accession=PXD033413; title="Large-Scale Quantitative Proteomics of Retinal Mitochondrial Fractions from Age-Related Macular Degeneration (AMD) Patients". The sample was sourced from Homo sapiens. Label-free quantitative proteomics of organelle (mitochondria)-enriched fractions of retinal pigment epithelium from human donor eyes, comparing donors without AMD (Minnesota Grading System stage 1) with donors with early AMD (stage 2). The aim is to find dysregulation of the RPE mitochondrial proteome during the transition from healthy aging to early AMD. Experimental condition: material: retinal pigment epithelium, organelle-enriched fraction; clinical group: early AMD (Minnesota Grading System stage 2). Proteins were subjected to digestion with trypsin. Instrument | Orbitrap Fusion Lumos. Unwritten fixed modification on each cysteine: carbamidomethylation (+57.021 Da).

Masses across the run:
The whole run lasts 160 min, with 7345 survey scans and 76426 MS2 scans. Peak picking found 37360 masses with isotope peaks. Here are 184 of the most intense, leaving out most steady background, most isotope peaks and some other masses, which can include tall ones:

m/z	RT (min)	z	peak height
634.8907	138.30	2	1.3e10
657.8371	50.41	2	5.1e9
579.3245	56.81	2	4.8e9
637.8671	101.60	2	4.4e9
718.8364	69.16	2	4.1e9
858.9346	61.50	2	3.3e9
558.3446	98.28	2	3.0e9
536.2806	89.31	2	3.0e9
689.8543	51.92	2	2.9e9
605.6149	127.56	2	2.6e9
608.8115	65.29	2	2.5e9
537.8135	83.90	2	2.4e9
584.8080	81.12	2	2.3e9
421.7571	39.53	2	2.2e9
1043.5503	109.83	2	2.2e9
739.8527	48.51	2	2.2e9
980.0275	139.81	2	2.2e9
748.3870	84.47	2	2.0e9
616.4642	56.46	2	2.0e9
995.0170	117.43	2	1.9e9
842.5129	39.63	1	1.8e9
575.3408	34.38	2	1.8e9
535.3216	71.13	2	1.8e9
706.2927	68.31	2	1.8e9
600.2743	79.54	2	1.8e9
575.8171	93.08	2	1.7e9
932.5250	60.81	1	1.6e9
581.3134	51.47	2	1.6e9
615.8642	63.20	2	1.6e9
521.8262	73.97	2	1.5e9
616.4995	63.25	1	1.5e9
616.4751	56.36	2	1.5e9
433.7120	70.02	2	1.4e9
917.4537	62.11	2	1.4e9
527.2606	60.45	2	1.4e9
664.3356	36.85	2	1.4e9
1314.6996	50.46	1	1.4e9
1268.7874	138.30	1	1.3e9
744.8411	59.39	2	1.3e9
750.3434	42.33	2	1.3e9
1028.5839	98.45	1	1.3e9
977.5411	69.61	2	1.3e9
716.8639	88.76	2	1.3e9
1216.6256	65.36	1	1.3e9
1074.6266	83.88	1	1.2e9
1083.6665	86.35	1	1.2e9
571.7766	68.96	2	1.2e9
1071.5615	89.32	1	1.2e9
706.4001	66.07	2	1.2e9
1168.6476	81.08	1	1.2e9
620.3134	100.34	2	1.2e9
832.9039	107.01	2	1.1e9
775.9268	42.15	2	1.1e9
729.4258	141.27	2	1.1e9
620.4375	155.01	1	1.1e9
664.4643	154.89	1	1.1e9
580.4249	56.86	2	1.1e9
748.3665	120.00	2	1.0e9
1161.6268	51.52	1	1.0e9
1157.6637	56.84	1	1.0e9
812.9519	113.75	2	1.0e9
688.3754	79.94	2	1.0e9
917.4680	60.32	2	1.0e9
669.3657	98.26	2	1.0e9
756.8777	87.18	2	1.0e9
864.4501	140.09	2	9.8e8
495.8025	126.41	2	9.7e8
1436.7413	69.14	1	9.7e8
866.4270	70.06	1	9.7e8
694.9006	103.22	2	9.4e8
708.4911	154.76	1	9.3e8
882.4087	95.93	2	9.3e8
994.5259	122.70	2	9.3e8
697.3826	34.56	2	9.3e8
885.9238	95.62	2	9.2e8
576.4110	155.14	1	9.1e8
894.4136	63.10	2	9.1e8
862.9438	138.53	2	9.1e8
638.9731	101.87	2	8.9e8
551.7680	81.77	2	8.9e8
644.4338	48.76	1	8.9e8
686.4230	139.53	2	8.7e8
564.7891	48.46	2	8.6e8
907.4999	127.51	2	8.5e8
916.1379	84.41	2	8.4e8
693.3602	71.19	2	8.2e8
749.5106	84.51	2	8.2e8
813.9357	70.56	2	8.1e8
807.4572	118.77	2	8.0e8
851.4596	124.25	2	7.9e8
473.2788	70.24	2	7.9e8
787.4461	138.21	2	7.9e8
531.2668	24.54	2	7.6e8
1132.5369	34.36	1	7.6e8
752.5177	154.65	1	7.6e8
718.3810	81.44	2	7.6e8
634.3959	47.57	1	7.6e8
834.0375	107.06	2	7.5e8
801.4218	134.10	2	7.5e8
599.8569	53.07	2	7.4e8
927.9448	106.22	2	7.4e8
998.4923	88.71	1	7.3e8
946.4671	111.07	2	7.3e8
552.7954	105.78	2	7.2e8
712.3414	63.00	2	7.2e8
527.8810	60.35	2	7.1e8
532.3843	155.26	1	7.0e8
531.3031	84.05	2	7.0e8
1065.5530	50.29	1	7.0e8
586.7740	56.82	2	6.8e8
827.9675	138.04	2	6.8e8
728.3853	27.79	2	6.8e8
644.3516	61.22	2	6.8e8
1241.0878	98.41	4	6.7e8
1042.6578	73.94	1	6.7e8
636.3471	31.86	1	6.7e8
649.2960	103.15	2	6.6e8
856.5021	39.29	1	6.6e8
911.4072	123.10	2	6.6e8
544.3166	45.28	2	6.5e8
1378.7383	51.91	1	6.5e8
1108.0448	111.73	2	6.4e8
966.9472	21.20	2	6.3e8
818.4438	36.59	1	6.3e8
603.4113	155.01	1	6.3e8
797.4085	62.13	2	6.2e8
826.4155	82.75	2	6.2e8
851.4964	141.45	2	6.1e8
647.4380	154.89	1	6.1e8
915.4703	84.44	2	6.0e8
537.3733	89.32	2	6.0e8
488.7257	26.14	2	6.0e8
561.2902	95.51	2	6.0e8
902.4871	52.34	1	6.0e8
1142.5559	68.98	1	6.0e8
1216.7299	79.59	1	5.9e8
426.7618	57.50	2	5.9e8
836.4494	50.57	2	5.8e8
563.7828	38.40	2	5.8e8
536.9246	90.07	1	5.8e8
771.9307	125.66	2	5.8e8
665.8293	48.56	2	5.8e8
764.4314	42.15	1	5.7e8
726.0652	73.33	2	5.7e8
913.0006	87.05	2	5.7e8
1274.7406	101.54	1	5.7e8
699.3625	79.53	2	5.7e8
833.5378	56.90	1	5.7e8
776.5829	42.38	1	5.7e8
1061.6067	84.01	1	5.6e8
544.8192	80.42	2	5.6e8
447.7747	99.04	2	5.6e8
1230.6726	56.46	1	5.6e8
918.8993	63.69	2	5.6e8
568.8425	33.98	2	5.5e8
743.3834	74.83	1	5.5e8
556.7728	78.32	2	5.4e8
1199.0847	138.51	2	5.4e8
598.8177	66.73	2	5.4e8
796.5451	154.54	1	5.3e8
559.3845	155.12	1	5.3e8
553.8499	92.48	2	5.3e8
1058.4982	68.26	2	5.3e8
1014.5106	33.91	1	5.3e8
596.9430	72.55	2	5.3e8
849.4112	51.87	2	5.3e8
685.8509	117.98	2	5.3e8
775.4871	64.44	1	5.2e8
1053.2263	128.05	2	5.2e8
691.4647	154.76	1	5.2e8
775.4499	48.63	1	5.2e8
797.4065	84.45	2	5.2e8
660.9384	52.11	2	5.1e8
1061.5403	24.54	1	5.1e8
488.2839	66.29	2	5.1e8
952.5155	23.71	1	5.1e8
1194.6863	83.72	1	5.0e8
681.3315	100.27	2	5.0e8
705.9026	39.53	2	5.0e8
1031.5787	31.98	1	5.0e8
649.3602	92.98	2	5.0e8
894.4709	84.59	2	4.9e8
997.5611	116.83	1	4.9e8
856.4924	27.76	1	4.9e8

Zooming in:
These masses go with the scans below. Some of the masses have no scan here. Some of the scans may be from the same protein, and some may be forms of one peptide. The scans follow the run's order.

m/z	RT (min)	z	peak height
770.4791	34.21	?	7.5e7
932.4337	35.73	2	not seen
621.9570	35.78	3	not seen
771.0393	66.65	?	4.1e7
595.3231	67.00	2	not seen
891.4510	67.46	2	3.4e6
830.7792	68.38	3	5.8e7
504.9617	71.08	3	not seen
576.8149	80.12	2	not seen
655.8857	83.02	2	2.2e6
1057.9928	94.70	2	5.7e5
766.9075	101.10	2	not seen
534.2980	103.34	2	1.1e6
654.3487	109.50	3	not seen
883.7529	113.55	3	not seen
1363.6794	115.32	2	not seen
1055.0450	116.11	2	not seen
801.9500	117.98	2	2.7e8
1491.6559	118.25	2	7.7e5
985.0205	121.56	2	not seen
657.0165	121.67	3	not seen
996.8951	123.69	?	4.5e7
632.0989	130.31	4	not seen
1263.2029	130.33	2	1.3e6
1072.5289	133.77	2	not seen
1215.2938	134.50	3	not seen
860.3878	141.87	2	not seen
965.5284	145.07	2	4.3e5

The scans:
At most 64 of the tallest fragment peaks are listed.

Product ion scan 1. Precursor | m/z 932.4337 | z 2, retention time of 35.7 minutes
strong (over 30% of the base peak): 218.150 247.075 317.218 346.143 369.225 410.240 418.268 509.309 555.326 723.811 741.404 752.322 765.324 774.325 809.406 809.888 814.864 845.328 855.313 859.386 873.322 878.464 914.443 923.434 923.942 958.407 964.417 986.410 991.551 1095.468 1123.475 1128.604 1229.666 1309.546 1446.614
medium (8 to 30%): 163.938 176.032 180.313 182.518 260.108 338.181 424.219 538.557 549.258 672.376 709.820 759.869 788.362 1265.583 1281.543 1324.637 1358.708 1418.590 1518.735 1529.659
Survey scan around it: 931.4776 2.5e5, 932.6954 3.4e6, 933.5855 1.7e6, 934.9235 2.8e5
Assigned peaks: 218.150 -> y(2); 317.218 -> y(3); 418.268 -> y(4); 555.326 -> y(5); 741.404 -> y(6); 878.464 -> y(7); 991.551 -> y(8); 1128.604 -> y(9); 1229.666 -> y(10); 1358.708 -> y(11); 1518.735 -> y(12); 759.869 -> y(12)^2; 809.406 -> y(13)^2; 247.075 -> b(2); 346.143 -> b(3); 873.322 -> b(7); 986.410 -> b(8); 1123.475 -> b(9); 1309.546 -> b(10); 1446.614 -> b(11); 723.811 -> b(11)^2; 774.325 -> b(12)^2; 859.386 -> b(14)^2; 855.313 -> b(7)-H2O; 1529.659 -> b(12)-H2O; 765.324 -> b(12)-H2O^2; 814.864 -> b(13)-H2O^2; 845.328 -> a(7); 1095.468 -> a(9); 923.434 -> prec-H2O^2; 260.108 -> int(VC); 338.181 -> int(HTV); 923.942 -> prec-H2O^2 13C
Peptide: MDVCETHLHWHTVAK - firm

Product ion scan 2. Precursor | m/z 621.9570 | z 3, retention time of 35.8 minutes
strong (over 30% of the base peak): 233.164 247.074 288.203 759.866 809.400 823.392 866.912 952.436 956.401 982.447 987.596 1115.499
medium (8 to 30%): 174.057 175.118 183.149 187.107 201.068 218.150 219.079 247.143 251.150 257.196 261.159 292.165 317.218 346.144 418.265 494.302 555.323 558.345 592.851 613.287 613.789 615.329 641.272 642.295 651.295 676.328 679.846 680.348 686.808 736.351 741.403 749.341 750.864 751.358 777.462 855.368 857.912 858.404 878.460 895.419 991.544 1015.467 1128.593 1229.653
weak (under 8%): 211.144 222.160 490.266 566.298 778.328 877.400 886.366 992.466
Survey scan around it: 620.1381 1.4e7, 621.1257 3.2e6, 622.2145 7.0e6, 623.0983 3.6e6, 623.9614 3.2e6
The same neutral mass as scan 1, in a different charge state and at about the same time. Recurring here: that scan's y(5), y(6), y(7), y(8), y(9), y(10), y(12)^2 and y(13)^2.
Assigned peaks: 218.150 -> y(2); 317.218 -> y(3); 418.265 -> y(4); 555.323 -> y(5); 741.403 -> y(6); 878.460 -> y(7); 991.544 -> y(8); 1128.593 -> y(9); 1229.653 -> y(10); 615.329 -> y(10)^2; 679.846 -> y(11)^2; 759.866 -> y(12)^2; 809.400 -> y(13)^2; 866.912 -> y(14)^2; 247.074 -> b(2); 346.144 -> b(3); 750.864 -> y(12)-H2O^2; 751.358 -> y(12)-NH3^2; 857.912 -> y(14)-H2O^2; 858.404 -> y(14)-NH3^2; 219.079 -> a(2); 680.348 -> y(11)^2 13C
Peptide: MDVCETHLHWHTVAK - firm
Probable co-eluting peptide: KYEFGESDLR, charge 2, m/z 622.30; its peaks: 175.118 -> y(1); 288.203 -> y(2); 292.165 -> b(2); 676.328 -> y(6); 823.392 -> y(7); 952.436 -> y(8); 956.401 -> b(8); 1115.499 -> y(9)

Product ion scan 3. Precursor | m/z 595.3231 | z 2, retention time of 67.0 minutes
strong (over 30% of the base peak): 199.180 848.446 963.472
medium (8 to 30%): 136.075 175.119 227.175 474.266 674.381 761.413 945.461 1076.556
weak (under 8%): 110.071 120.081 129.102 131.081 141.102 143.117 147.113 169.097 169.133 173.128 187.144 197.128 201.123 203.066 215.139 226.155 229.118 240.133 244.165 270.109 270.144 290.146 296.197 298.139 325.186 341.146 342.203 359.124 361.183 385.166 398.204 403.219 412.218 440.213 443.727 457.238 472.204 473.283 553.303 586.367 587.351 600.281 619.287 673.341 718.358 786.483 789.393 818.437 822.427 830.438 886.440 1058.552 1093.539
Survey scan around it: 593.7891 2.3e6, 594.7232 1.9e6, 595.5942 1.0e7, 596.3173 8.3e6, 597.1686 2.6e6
Assigned peaks: 175.119 -> y(1); 290.146 -> y(2); 361.183 -> y(3); 474.266 -> y(4); 587.351 -> y(5); 674.381 -> y(6); 761.413 -> y(7); 848.446 -> y(8); 963.472 -> y(9); 1076.556 -> y(10); 227.175 -> b(2); 342.203 -> b(3); 457.238 -> y(4)-NH3; 830.438 -> y(8)-H2O; 945.461 -> y(9)-H2O; 1058.552 -> y(10)-H2O; 199.180 -> a(2); 173.128 -> int(SI-CO); 201.123 -> int(SI); 203.066 -> int(DS); 229.118 -> int(LD)
Peptide: LLDSSSILADR - firm

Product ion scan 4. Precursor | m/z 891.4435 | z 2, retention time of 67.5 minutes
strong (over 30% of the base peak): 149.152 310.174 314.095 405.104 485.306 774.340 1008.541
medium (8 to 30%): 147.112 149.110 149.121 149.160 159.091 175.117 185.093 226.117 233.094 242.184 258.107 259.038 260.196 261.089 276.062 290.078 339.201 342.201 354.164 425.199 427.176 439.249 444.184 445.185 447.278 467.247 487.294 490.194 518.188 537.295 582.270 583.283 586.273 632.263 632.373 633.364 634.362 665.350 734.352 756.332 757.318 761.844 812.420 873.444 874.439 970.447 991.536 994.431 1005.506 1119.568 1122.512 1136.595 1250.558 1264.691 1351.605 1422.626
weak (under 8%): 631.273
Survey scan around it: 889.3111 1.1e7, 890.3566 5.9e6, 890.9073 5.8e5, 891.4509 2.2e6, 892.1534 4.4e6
Assigned peaks: 147.112 -> y(1); 260.196 -> y(2); 537.295 -> y(4); 665.350 -> y(6); 812.420 -> y(7); 1008.541 -> y(9); 1136.595 -> y(10); 1264.691 -> y(11); 276.062 -> b(2); 405.104 -> b(3); 518.188 -> b(4); 774.340 -> b(6); 970.447 -> b(8); 761.844 -> b(13)^2; 242.184 -> y(2)-H2O; 1119.568 -> y(10)-NH3; 756.332 -> b(6)-H2O; 757.318 -> b(6)-NH3; 490.194 -> a(4)
Peptide: DCEIKQPVFGANYIK - firm

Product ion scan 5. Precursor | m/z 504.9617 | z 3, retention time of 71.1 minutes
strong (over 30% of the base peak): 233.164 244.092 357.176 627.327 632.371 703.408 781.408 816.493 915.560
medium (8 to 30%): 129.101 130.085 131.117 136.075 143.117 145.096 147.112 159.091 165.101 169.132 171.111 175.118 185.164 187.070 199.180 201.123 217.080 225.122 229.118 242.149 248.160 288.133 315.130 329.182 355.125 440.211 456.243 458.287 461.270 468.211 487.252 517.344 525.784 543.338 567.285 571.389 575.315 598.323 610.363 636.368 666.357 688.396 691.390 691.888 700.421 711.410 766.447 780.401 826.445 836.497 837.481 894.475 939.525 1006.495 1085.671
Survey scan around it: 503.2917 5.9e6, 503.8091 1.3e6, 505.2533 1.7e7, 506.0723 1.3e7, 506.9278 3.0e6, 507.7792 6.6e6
Assigned peaks: 147.112 -> y(1); 517.344 -> y(4); 632.371 -> y(5); 703.408 -> y(6); 816.493 -> y(7); 915.560 -> y(8); 458.287 -> y(8)^2; 1085.671 -> y(10); 543.338 -> y(10)^2; 636.368 -> y(12)^2; 242.149 -> b(2); 357.176 -> b(3); 598.323 -> b(6); 129.101 -> y(1)-H2O; 130.085 -> y(1)-NH3; 691.390 -> y(13)-H2O^2; 691.888 -> y(13)-NH3^2; 225.122 -> b(2)-NH3; 468.211 -> b(5)-NH3; 329.182 -> a(3); 143.117 -> int(GL-CO); 171.111 -> int(GL); 187.070 -> int(DA); 217.080 -> int(DT); 244.092 -> int(QD); 315.130 -> int(QDA)
Peptide: IQDAGLVLADTLRK - firm
Probable co-eluting peptide: FIADQLDHLNVTK, charge 3, m/z 505.27; its peaks: 248.160 -> y(2); 461.270 -> y(4); 711.410 -> y(6); 826.445 -> y(7); 939.525 -> y(8)

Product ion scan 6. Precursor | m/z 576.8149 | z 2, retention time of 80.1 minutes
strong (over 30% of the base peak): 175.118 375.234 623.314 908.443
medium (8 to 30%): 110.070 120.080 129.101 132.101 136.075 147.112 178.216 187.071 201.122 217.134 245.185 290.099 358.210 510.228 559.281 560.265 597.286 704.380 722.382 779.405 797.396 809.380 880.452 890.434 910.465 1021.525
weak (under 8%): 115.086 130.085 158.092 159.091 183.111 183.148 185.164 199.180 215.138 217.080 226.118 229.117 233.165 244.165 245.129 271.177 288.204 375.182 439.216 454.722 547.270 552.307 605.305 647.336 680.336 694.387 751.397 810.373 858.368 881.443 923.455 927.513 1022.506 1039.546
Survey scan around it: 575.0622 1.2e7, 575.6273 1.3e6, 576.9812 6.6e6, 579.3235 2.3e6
Assigned peaks: 132.101 -> y(1); 245.185 -> y(2); 510.228 -> b(5); 623.314 -> b(6); 722.382 -> b(7); 779.405 -> b(8); 908.443 -> b(9); 454.722 -> b(9)^2; 1021.525 -> b(10); 605.305 -> b(6)-H2O; 704.380 -> b(7)-H2O; 890.434 -> b(9)-H2O; 129.101 -> a(2); 694.387 -> a(7); 880.452 -> a(9); 110.070 -> immonium H
Peptide: VGHSELVGEII - firm

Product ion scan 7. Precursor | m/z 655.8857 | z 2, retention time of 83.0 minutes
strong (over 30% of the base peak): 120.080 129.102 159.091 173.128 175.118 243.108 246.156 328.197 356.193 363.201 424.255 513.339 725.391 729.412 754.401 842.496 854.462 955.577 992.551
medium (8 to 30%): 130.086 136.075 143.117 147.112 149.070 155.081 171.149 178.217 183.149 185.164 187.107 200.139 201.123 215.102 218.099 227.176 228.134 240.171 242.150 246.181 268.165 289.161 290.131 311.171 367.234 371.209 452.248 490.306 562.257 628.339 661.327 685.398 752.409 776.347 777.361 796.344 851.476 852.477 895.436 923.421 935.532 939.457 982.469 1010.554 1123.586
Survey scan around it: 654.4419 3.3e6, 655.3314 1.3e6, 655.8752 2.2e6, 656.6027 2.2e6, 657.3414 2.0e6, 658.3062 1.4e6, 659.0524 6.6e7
Assigned peaks: 147.112 -> y(1); 246.181 -> y(2); 513.339 -> y(5); 729.412 -> y(7); 842.496 -> y(8); 955.577 -> y(9); 243.108 -> b(3); 356.193 -> b(4); 129.102 -> y(1)-H2O; 130.086 -> y(1)-NH3; 452.248 -> b(5)-NH3; 328.197 -> a(4); 268.165 -> int(PGL); 367.234 -> int(PGLV)
Peptide: AGNILLSEPGLVK - firm

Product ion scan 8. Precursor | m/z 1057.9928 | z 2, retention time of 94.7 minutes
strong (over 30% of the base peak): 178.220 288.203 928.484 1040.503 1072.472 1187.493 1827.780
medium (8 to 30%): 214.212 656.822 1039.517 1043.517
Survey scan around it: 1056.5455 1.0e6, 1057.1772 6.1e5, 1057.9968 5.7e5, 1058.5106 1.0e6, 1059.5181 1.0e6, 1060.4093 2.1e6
Assigned peaks: 288.203 -> y(2); 928.484 -> y(7); 1043.517 -> y(8); 1072.472 -> b(9); 1187.493 -> b(10); 1827.780 -> b(15)
Peptide: SMNLRPEEDDIPWEDLR - tentative

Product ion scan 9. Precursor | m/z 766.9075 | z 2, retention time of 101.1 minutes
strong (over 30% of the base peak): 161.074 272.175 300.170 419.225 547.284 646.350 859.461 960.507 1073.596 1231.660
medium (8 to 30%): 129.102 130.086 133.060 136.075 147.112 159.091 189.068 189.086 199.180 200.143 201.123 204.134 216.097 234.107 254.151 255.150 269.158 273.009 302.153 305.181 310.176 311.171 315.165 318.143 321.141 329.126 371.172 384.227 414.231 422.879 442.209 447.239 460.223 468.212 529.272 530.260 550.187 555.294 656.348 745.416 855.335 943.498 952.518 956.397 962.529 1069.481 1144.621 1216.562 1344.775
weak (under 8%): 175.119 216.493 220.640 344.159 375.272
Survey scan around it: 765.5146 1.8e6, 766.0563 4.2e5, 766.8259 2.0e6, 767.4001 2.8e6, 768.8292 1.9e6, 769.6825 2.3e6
Assigned peaks: 147.112 -> y(1); 204.134 -> y(2); 305.181 -> y(3); 419.225 -> y(4); 547.284 -> y(5); 646.350 -> y(6); 745.416 -> y(7); 859.461 -> y(8); 960.507 -> y(9); 1073.596 -> y(10); 1144.621 -> y(11); 1231.660 -> y(12); 189.068 -> b(2); 302.153 -> b(3); 460.223 -> b(5); 129.102 -> y(1)-H2O; 130.086 -> y(1)-NH3; 529.272 -> y(5)-H2O; 530.260 -> y(5)-NH3; 943.498 -> y(9)-NH3; 371.172 -> b(4)-H2O; 442.209 -> b(5)-H2O; 555.294 -> b(6)-H2O; 656.348 -> b(7)-H2O; 161.074 -> a(2); 201.123 -> int(LS); 216.097 -> int(TN); 315.165 -> int(TNV); 414.231 -> int(TNVV)
Peptide: GMLSAITNVVQNTGK - firm

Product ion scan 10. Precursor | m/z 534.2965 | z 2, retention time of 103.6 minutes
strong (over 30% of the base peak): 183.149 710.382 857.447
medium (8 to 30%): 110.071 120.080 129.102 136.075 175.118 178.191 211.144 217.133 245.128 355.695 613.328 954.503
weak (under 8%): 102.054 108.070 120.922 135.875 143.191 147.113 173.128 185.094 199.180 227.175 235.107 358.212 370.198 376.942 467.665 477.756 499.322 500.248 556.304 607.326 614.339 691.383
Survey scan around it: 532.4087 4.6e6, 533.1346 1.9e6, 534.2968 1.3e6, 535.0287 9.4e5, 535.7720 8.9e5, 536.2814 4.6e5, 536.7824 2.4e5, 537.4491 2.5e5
Assigned peaks: 175.118 -> y(1); 500.248 -> y(4); 613.328 -> y(5); 710.382 -> y(6); 355.695 -> y(6)^2; 857.447 -> y(7); 954.503 -> y(8); 477.756 -> y(8)^2; 211.144 -> b(2); 358.212 -> b(3); 183.149 -> a(2); 199.180 -> int(II-CO); 217.133 -> int(PF-CO); 227.175 -> int(II); 245.128 -> int(PF); 120.080 -> immonium F
Peptide: LPFPIID[-18.0106]DR - tentative / LPFPIIDD[-18.0106]R - tentative
The fragments leave the site open.

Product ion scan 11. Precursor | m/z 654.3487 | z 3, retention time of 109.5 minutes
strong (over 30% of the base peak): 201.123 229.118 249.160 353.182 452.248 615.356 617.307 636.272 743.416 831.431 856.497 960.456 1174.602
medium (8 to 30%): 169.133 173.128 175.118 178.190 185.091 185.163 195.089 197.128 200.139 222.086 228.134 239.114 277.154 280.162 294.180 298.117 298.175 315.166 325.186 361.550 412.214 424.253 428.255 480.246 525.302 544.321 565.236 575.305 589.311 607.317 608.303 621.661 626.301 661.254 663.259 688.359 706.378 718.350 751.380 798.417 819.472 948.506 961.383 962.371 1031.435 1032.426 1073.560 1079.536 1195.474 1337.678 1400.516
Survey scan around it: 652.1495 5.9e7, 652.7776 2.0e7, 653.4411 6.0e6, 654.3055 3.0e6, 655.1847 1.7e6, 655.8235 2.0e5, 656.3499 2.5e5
Assigned peaks: 294.180 -> y(2); 480.246 -> y(4); 617.307 -> y(5); 718.350 -> y(6); 831.431 -> y(7); 1073.560 -> y(9); 1174.602 -> y(10); 1337.678 -> y(11); 197.128 -> b(2); 277.154 -> y(2)-NH3; 169.133 -> a(2); 280.162 -> int(PSI-H2O); 298.175 -> int(PSI); 315.166 -> int(SIN); 525.302 -> int(PSINL)
Peptide: VPSINLYTIELTHGEFK - firm

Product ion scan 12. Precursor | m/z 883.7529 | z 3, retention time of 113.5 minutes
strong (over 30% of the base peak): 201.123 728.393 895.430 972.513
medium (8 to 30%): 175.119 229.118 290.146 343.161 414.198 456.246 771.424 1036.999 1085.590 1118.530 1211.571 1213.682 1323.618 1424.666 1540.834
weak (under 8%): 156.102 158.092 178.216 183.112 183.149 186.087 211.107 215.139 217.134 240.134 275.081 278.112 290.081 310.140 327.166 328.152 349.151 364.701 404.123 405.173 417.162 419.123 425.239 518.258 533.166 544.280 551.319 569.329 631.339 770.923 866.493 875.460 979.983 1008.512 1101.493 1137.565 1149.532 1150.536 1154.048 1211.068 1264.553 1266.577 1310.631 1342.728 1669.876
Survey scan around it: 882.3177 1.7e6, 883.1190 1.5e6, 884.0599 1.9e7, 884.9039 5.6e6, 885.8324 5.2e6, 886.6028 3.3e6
Assigned peaks: 175.119 -> y(1); 290.146 -> y(2); 405.173 -> y(3); 518.258 -> y(4); 631.339 -> y(5); 728.393 -> y(6); 364.701 -> y(6)^2; 875.460 -> y(7); 972.513 -> y(8); 1085.590 -> y(9); 1213.682 -> y(10); 1342.728 -> y(11); 1540.834 -> y(13); 770.923 -> y(13)^2; 1669.876 -> y(14); 979.983 -> y(16)^2; 1036.999 -> y(17)^2; 1118.530 -> y(18)^2; 1154.048 -> y(19)^2; 1211.068 -> y(20)^2; 229.118 -> b(2); 343.161 -> b(3); 414.198 -> b(4); 158.092 -> y(1)-NH3; 211.107 -> b(2)-H2O; 201.123 -> a(2); 186.087 -> int(NA); 275.081 -> int(NC); 278.112 -> int(YN); 290.081 -> int(CE); 310.140 -> int(EPT-H2O); 328.152 -> int(EPT); 349.151 -> int(NAY); 404.123 -> int(NCE); 419.123 -> int(CEE); 456.246 -> int(PTEK); 533.166 -> int(NCEE); 569.329 -> int(PTEKL); 771.424 -> y(13)^2 13C; 1211.571 -> y(20)^2 13C
Peptide: DINAYNCEEPTEKLPFPIIDDR - firm

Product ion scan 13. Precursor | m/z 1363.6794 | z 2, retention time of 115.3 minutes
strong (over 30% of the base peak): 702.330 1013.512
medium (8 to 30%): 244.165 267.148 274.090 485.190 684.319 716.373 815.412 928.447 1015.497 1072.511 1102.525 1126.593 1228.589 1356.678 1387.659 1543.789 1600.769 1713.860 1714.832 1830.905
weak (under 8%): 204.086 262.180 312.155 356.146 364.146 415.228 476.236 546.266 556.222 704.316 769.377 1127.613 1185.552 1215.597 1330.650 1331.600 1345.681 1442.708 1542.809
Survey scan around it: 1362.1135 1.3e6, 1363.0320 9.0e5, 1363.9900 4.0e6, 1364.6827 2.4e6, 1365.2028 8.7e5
Assigned peaks: 476.236 -> y(4); 702.330 -> y(6); 815.412 -> y(7); 1013.512 -> y(9); 1126.593 -> y(10); 1542.809 -> y(14); 1714.832 -> y(16); 769.377 -> b(7); 1600.769 -> b(15); 1713.860 -> b(16); 684.319 -> y(6)-H2O; 244.165 -> a(3); 312.155 -> int(PVD); 356.146 -> int(PEE); 485.190 -> int(PEEE); 556.222 -> int(PEEEA)
Peptide: VATPVDWKDGDSVMVLPTIPEEEAK - good

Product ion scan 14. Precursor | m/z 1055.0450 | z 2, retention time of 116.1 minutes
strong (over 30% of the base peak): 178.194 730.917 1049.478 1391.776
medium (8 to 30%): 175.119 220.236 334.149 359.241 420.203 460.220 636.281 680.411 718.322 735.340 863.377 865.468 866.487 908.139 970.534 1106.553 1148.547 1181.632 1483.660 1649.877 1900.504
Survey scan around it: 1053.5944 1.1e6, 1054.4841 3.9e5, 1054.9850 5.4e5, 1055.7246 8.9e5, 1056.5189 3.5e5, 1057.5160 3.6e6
Assigned peaks: 175.119 -> y(1); 359.241 -> y(3); 680.411 -> y(6); 866.487 -> y(7); 1181.632 -> y(10); 1391.776 -> y(12); 1649.877 -> y(15); 460.220 -> b(4); 718.322 -> b(7)
Peptide: PAYQGSNPISDIWAIHALR - good

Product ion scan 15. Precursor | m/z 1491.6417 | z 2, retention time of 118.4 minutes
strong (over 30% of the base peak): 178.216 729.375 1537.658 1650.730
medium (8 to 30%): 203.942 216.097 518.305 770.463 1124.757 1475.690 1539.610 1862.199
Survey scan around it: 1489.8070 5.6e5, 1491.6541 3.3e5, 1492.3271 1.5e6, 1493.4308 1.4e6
Assigned peaks: 729.375 -> y(6); 1537.658 -> y(12); 1650.730 -> y(13); 216.097 -> b(2)
Peptide: SQMYSTDYDQILPDCYSWPEEVQK - tentative

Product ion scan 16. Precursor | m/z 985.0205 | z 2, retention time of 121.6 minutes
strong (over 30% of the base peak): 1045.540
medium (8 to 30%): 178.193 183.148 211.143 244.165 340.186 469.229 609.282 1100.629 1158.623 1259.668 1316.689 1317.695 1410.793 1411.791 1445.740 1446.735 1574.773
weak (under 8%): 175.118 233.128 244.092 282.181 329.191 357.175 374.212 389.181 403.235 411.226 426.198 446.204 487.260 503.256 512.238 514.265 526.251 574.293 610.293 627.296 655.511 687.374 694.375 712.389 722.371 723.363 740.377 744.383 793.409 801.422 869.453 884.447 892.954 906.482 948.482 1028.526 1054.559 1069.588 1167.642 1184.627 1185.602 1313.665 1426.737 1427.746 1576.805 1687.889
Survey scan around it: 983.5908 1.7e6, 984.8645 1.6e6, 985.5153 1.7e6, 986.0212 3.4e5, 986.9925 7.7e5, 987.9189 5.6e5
Assigned peaks: 175.118 -> y(1); 374.212 -> y(3); 503.256 -> y(4); 574.293 -> y(5); 687.374 -> y(6); 801.422 -> y(7); 948.482 -> y(8); 1045.540 -> y(9); 1158.623 -> y(10); 1259.668 -> y(11); 1316.689 -> y(12); 1445.740 -> y(13); 723.363 -> y(13)^2; 1574.773 -> y(14); 892.954 -> y(16)^2; 282.181 -> b(3); 514.265 -> y(9)-H2O^2; 884.447 -> y(16)-NH3^2; 793.409 -> b(8)-H2O; 906.482 -> b(9)-H2O; 183.148 -> int(PL-CO); 211.143 -> int(PL); 340.186 -> int(PLE); 411.226 -> int(APLE); 469.229 -> int(PLEE); 526.251 -> int(PLEEG); 627.296 -> int(PLEEGT); 1317.695 -> y(12) 13C; 1446.735 -> y(13) 13C
Peptide: IAPLEEGTLPFNLAEAQR - firm

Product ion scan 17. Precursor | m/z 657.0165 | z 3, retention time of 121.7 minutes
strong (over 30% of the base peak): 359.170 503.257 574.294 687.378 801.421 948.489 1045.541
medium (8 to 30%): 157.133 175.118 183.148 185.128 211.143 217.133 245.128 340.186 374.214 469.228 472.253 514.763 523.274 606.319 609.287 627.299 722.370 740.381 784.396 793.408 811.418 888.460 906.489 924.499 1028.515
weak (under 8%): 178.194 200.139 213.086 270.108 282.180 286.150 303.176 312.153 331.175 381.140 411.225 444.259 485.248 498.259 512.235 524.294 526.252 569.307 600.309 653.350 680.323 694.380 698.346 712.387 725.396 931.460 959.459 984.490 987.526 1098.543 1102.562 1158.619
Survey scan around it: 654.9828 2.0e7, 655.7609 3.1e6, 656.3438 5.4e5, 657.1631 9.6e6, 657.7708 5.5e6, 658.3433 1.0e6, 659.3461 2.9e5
The same neutral mass as scan 16, in a different charge state and at about the same time. Recurring here: scan 16's y(3), y(4), y(5), y(6), y(7), y(8), y(9) and y(10).
Assigned peaks: 175.118 -> y(1); 303.176 -> y(2); 374.214 -> y(3); 503.257 -> y(4); 574.294 -> y(5); 687.378 -> y(6); 801.421 -> y(7); 948.489 -> y(8); 1045.541 -> y(9); 523.274 -> y(9)^2; 1158.619 -> y(10); 185.128 -> b(2); 282.180 -> b(3); 653.350 -> b(6); 811.418 -> b(8); 924.499 -> b(9); 286.150 -> y(2)-NH3; 485.248 -> y(4)-H2O; 784.396 -> y(7)-NH3; 931.460 -> y(8)-NH3; 1028.515 -> y(9)-NH3; 514.763 -> y(9)-NH3^2; 793.408 -> b(8)-H2O; 906.489 -> b(9)-H2O; 157.133 -> a(2); 183.148 -> int(PL-CO); 211.143 -> int(PL); 217.133 -> int(PF-CO); 245.128 -> int(PF); 340.186 -> int(PLE); 359.170 -> int(PFN); 411.225 -> int(APLE); 469.228 -> int(PLEE); 472.253 -> int(LPFN); 526.252 -> int(PLEEG); 627.299 -> int(PLEEGT)
Peptide: IAPLEEGTLPFNLAEAQR - firm

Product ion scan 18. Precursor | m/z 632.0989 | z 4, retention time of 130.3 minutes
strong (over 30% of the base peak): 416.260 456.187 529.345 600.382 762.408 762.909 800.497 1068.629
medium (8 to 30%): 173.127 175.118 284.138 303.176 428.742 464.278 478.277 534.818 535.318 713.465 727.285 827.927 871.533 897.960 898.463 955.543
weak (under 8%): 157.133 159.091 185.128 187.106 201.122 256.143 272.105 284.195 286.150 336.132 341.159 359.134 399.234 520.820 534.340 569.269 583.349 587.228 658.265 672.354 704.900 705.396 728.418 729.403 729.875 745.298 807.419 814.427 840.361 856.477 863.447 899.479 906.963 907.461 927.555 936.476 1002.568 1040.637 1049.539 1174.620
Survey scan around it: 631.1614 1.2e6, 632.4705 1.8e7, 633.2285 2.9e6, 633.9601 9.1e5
Assigned peaks: 175.118 -> y(1); 303.176 -> y(2); 416.260 -> y(3); 529.345 -> y(4); 600.382 -> y(5); 713.465 -> y(6); 800.497 -> y(7); 871.533 -> y(8); 1002.568 -> y(9); 1174.620 -> y(11); 899.479 -> y(16)^2; 284.195 -> b(3); 534.340 -> b(5); 728.418 -> b(7); 856.477 -> b(8); 428.742 -> b(8)^2; 955.543 -> b(9); 478.277 -> b(9)^2; 1068.629 -> b(10); 534.818 -> b(10)^2; 583.349 -> b(11)^2; 704.900 -> b(13)^2; 762.408 -> b(14)^2; 827.927 -> b(15)^2; 863.447 -> b(16)^2; 906.963 -> b(17)^2; 286.150 -> y(2)-NH3; 399.234 -> y(3)-NH3; 897.960 -> b(17)-H2O^2; 927.555 -> a(9); 1040.637 -> a(10); 157.133 -> int(LA-CO); 173.127 -> int(SL-CO); 185.128 -> int(LA); 201.122 -> int(SL); 256.143 -> int(PW-CO); 284.138 -> int(PW); 341.159 -> int(PWG); 359.134 -> int(WGD); 456.187 -> int(PWGD); 587.228 -> int(PWGDM); 658.265 -> int(PWGDMA); 159.091 -> immonium W; 535.318 -> b(10)^2 13C; 705.396 -> b(13)^2 13C; 762.909 -> b(14)^2 13C; 898.463 -> b(17)-H2O^2 13C; 907.461 -> b(17)^2 13C
Peptide: IGLIHGHQVIPWGDMASLALLQR - firm

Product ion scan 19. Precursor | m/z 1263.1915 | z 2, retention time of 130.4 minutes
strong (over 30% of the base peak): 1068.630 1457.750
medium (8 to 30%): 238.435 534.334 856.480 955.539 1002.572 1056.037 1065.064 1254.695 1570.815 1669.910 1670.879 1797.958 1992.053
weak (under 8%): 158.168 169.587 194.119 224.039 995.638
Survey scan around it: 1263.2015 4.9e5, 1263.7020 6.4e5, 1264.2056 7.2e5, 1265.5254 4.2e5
Same neutral mass as scan 18, at another charge and at about the same time. Shared peaks include that scan's b(5), b(8), b(9), b(10) and y(9).
Assigned peaks: 1002.572 -> y(9); 1457.750 -> y(13); 1570.815 -> y(14); 1669.910 -> y(15); 1797.958 -> y(16); 1992.053 -> y(18); 1065.064 -> y(19)^2; 534.334 -> b(5); 856.480 -> b(8); 955.539 -> b(9); 1068.630 -> b(10); 1056.037 -> y(19)-H2O^2; 1254.695 -> prec-NH3^2
Peptide: IGLIHGHQVIPWGDMASLALLQR - good

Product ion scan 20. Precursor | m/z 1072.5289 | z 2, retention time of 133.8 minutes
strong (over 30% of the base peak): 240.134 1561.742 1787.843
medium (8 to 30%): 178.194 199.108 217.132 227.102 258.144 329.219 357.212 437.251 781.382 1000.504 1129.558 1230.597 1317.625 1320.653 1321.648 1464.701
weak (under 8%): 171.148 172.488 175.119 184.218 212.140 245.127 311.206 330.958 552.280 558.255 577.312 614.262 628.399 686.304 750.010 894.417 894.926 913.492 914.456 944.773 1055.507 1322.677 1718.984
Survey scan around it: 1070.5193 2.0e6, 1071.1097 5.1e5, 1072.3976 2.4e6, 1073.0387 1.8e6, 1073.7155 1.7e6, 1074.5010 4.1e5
Assigned peaks: 175.119 -> y(1); 437.251 -> y(3); 552.280 -> y(4); 913.492 -> y(7); 1000.504 -> y(8); 1129.558 -> y(9); 1230.597 -> y(10); 1317.625 -> y(11); 1464.701 -> y(12); 1561.742 -> y(13); 781.382 -> y(13)^2; 1787.843 -> y(15); 894.417 -> y(15)^2; 258.144 -> b(3); 357.212 -> b(4); 914.456 -> b(9); 240.134 -> b(3)-H2O; 329.219 -> a(4); 199.108 -> int(PE-CO); 217.132 -> int(PF-CO); 227.102 -> int(PE); 245.127 -> int(PF); 558.255 -> int(PEPFS); 894.926 -> y(15)^2 13C
Peptide: GTVVPEPFSTESFTLDVYR - firm

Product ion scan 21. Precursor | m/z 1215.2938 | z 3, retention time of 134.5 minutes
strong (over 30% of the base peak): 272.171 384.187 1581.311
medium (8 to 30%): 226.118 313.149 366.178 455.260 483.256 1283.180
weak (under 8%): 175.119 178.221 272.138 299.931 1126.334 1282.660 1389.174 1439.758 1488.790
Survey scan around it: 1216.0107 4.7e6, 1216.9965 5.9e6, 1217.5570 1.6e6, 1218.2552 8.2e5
Assigned peaks: 175.119 -> y(1); 272.171 -> y(2); 1439.758 -> y(27)^2; 1581.311 -> y(30)^2; 226.118 -> b(2); 313.149 -> b(3); 384.187 -> b(4); 483.256 -> b(5); 366.178 -> b(4)-H2O; 455.260 -> a(5)
Peptide: PQSAVPADTAAAPEVGPVLRPLYMDVQATTPLDPR - tentative

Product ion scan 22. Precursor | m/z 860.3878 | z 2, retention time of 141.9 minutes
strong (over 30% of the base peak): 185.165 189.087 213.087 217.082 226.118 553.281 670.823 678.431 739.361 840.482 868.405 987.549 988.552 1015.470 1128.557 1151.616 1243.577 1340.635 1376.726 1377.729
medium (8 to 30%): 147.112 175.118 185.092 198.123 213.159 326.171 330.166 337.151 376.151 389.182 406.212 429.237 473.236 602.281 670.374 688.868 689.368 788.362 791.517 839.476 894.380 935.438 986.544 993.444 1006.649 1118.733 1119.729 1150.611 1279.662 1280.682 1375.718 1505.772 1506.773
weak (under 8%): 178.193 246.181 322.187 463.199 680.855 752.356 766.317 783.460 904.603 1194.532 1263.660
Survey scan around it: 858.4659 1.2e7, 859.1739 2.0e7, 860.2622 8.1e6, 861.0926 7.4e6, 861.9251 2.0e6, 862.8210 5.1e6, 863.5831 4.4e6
Assigned peaks: 147.112 -> y(1); 246.181 -> y(2); 406.212 -> y(3); 553.281 -> y(4); 739.361 -> y(5); 868.405 -> y(6); 1015.470 -> y(7); 1128.557 -> y(8); 1243.577 -> y(9); 1340.635 -> y(10); 670.823 -> y(10)^2; 752.356 -> y(11)^2; 217.082 -> b(2); 389.182 -> y(3)-NH3; 189.087 -> a(2); 326.171 -> int(PDL); 376.151 -> int(YPD); 463.199 -> int(FEW); 473.236 -> int(PDLF); 602.281 -> int(PDLFE); 788.362 -> int(PDLFEW)
Peptide: SEYPDLFEWFCVK - firm

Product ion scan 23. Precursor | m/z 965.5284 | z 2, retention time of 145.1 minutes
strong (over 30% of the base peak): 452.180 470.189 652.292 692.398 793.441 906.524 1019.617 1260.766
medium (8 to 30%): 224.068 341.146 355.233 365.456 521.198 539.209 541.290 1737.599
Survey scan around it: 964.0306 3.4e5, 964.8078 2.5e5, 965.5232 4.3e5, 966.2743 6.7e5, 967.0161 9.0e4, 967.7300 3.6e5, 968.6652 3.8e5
Assigned peaks: 692.398 -> y(6); 793.441 -> y(7); 906.524 -> y(8); 1019.617 -> y(9); 1260.766 -> y(11); 341.146 -> b(3); 470.189 -> b(4); 452.180 -> b(4)-H2O; 539.209 -> b(5)-H2O; 652.292 -> b(6)-H2O; 355.233 -> int(LLQ)
Peptide: [-17.0265]-QQTESLLQLLTPAYITK - good

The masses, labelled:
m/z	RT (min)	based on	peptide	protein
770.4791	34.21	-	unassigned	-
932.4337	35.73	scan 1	MDVCETHLHWHTVAK	APP
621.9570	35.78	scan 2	MDVCETHLHWHTVAK	APP
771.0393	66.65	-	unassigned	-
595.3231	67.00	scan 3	LLDSSSILADR	SEC23A (or a close relative)
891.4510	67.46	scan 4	DCEIKQPVFGANYIK	WBP2
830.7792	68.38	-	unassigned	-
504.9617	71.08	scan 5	IQDAGLVLADTLRK	ADHFE1
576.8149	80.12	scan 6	VGHSELVGEII	ATP6V1A
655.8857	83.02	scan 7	AGNILLSEPGLVK	TAOK2
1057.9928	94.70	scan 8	SMNLRPEEDDIPWEDLR (uncertain)	NAA25, if the peptide is right
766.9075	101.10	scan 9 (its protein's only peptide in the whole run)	GMLSAITNVVQNTGK	FAM114A1 (rests on one peptide)
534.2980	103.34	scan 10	LPFPIID[-18.0106]DR (site uncertain)	PRDX6
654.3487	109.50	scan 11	VPSINLYTIELTHGEFK	PLD1
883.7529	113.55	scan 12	DINAYNCEEPTEKLPFPIIDDR	PRDX6
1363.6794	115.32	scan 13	VATPVDWKDGDSVMVLPTIPEEEAK	PRDX6
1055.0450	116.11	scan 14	PAYQGSNPISDIWAIHALR	ADHFE1
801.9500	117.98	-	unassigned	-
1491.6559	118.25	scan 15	SQMYSTDYDQILPDCYSWPEEVQK (uncertain)	ME1, if the peptide is right
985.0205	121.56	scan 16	IAPLEEGTLPFNLAEAQR	SLC25A13
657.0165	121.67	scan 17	IAPLEEGTLPFNLAEAQR	SLC25A13
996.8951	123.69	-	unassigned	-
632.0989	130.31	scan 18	IGLIHGHQVIPWGDMASLALLQR	VPS29
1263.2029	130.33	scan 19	IGLIHGHQVIPWGDMASLALLQR	VPS29
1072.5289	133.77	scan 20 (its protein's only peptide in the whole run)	GTVVPEPFSTESFTLDVYR	ALG13 (or a close relative) (rests on one peptide)
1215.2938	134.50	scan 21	PQSAVPADTAAAPEVGPVLRPLYMDVQATTPLDPR (uncertain)	NFS1, if the peptide is right
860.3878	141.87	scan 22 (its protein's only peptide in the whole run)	SEYPDLFEWFCVK	CRELD2 (rests on one peptide)
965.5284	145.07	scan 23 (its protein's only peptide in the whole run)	[-17.0265]-QQTESLLQLLTPAYITK	SENP8 (rests on one peptide)

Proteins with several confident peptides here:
- Scans 5 and 14: 2 peptides of Hydroxyacid-oxoacid transhydrogenase, mitochondrial (ADHFE1, Q8IWW8). These scans cover residues 270-288 and 396-409 of its 467 residues.
- Scans 10, 12 and 13: 3 peptides of Peroxiredoxin-6 (PRDX6, P30041). These scans cover residues 85-106 and 175-199 of its 224 residues.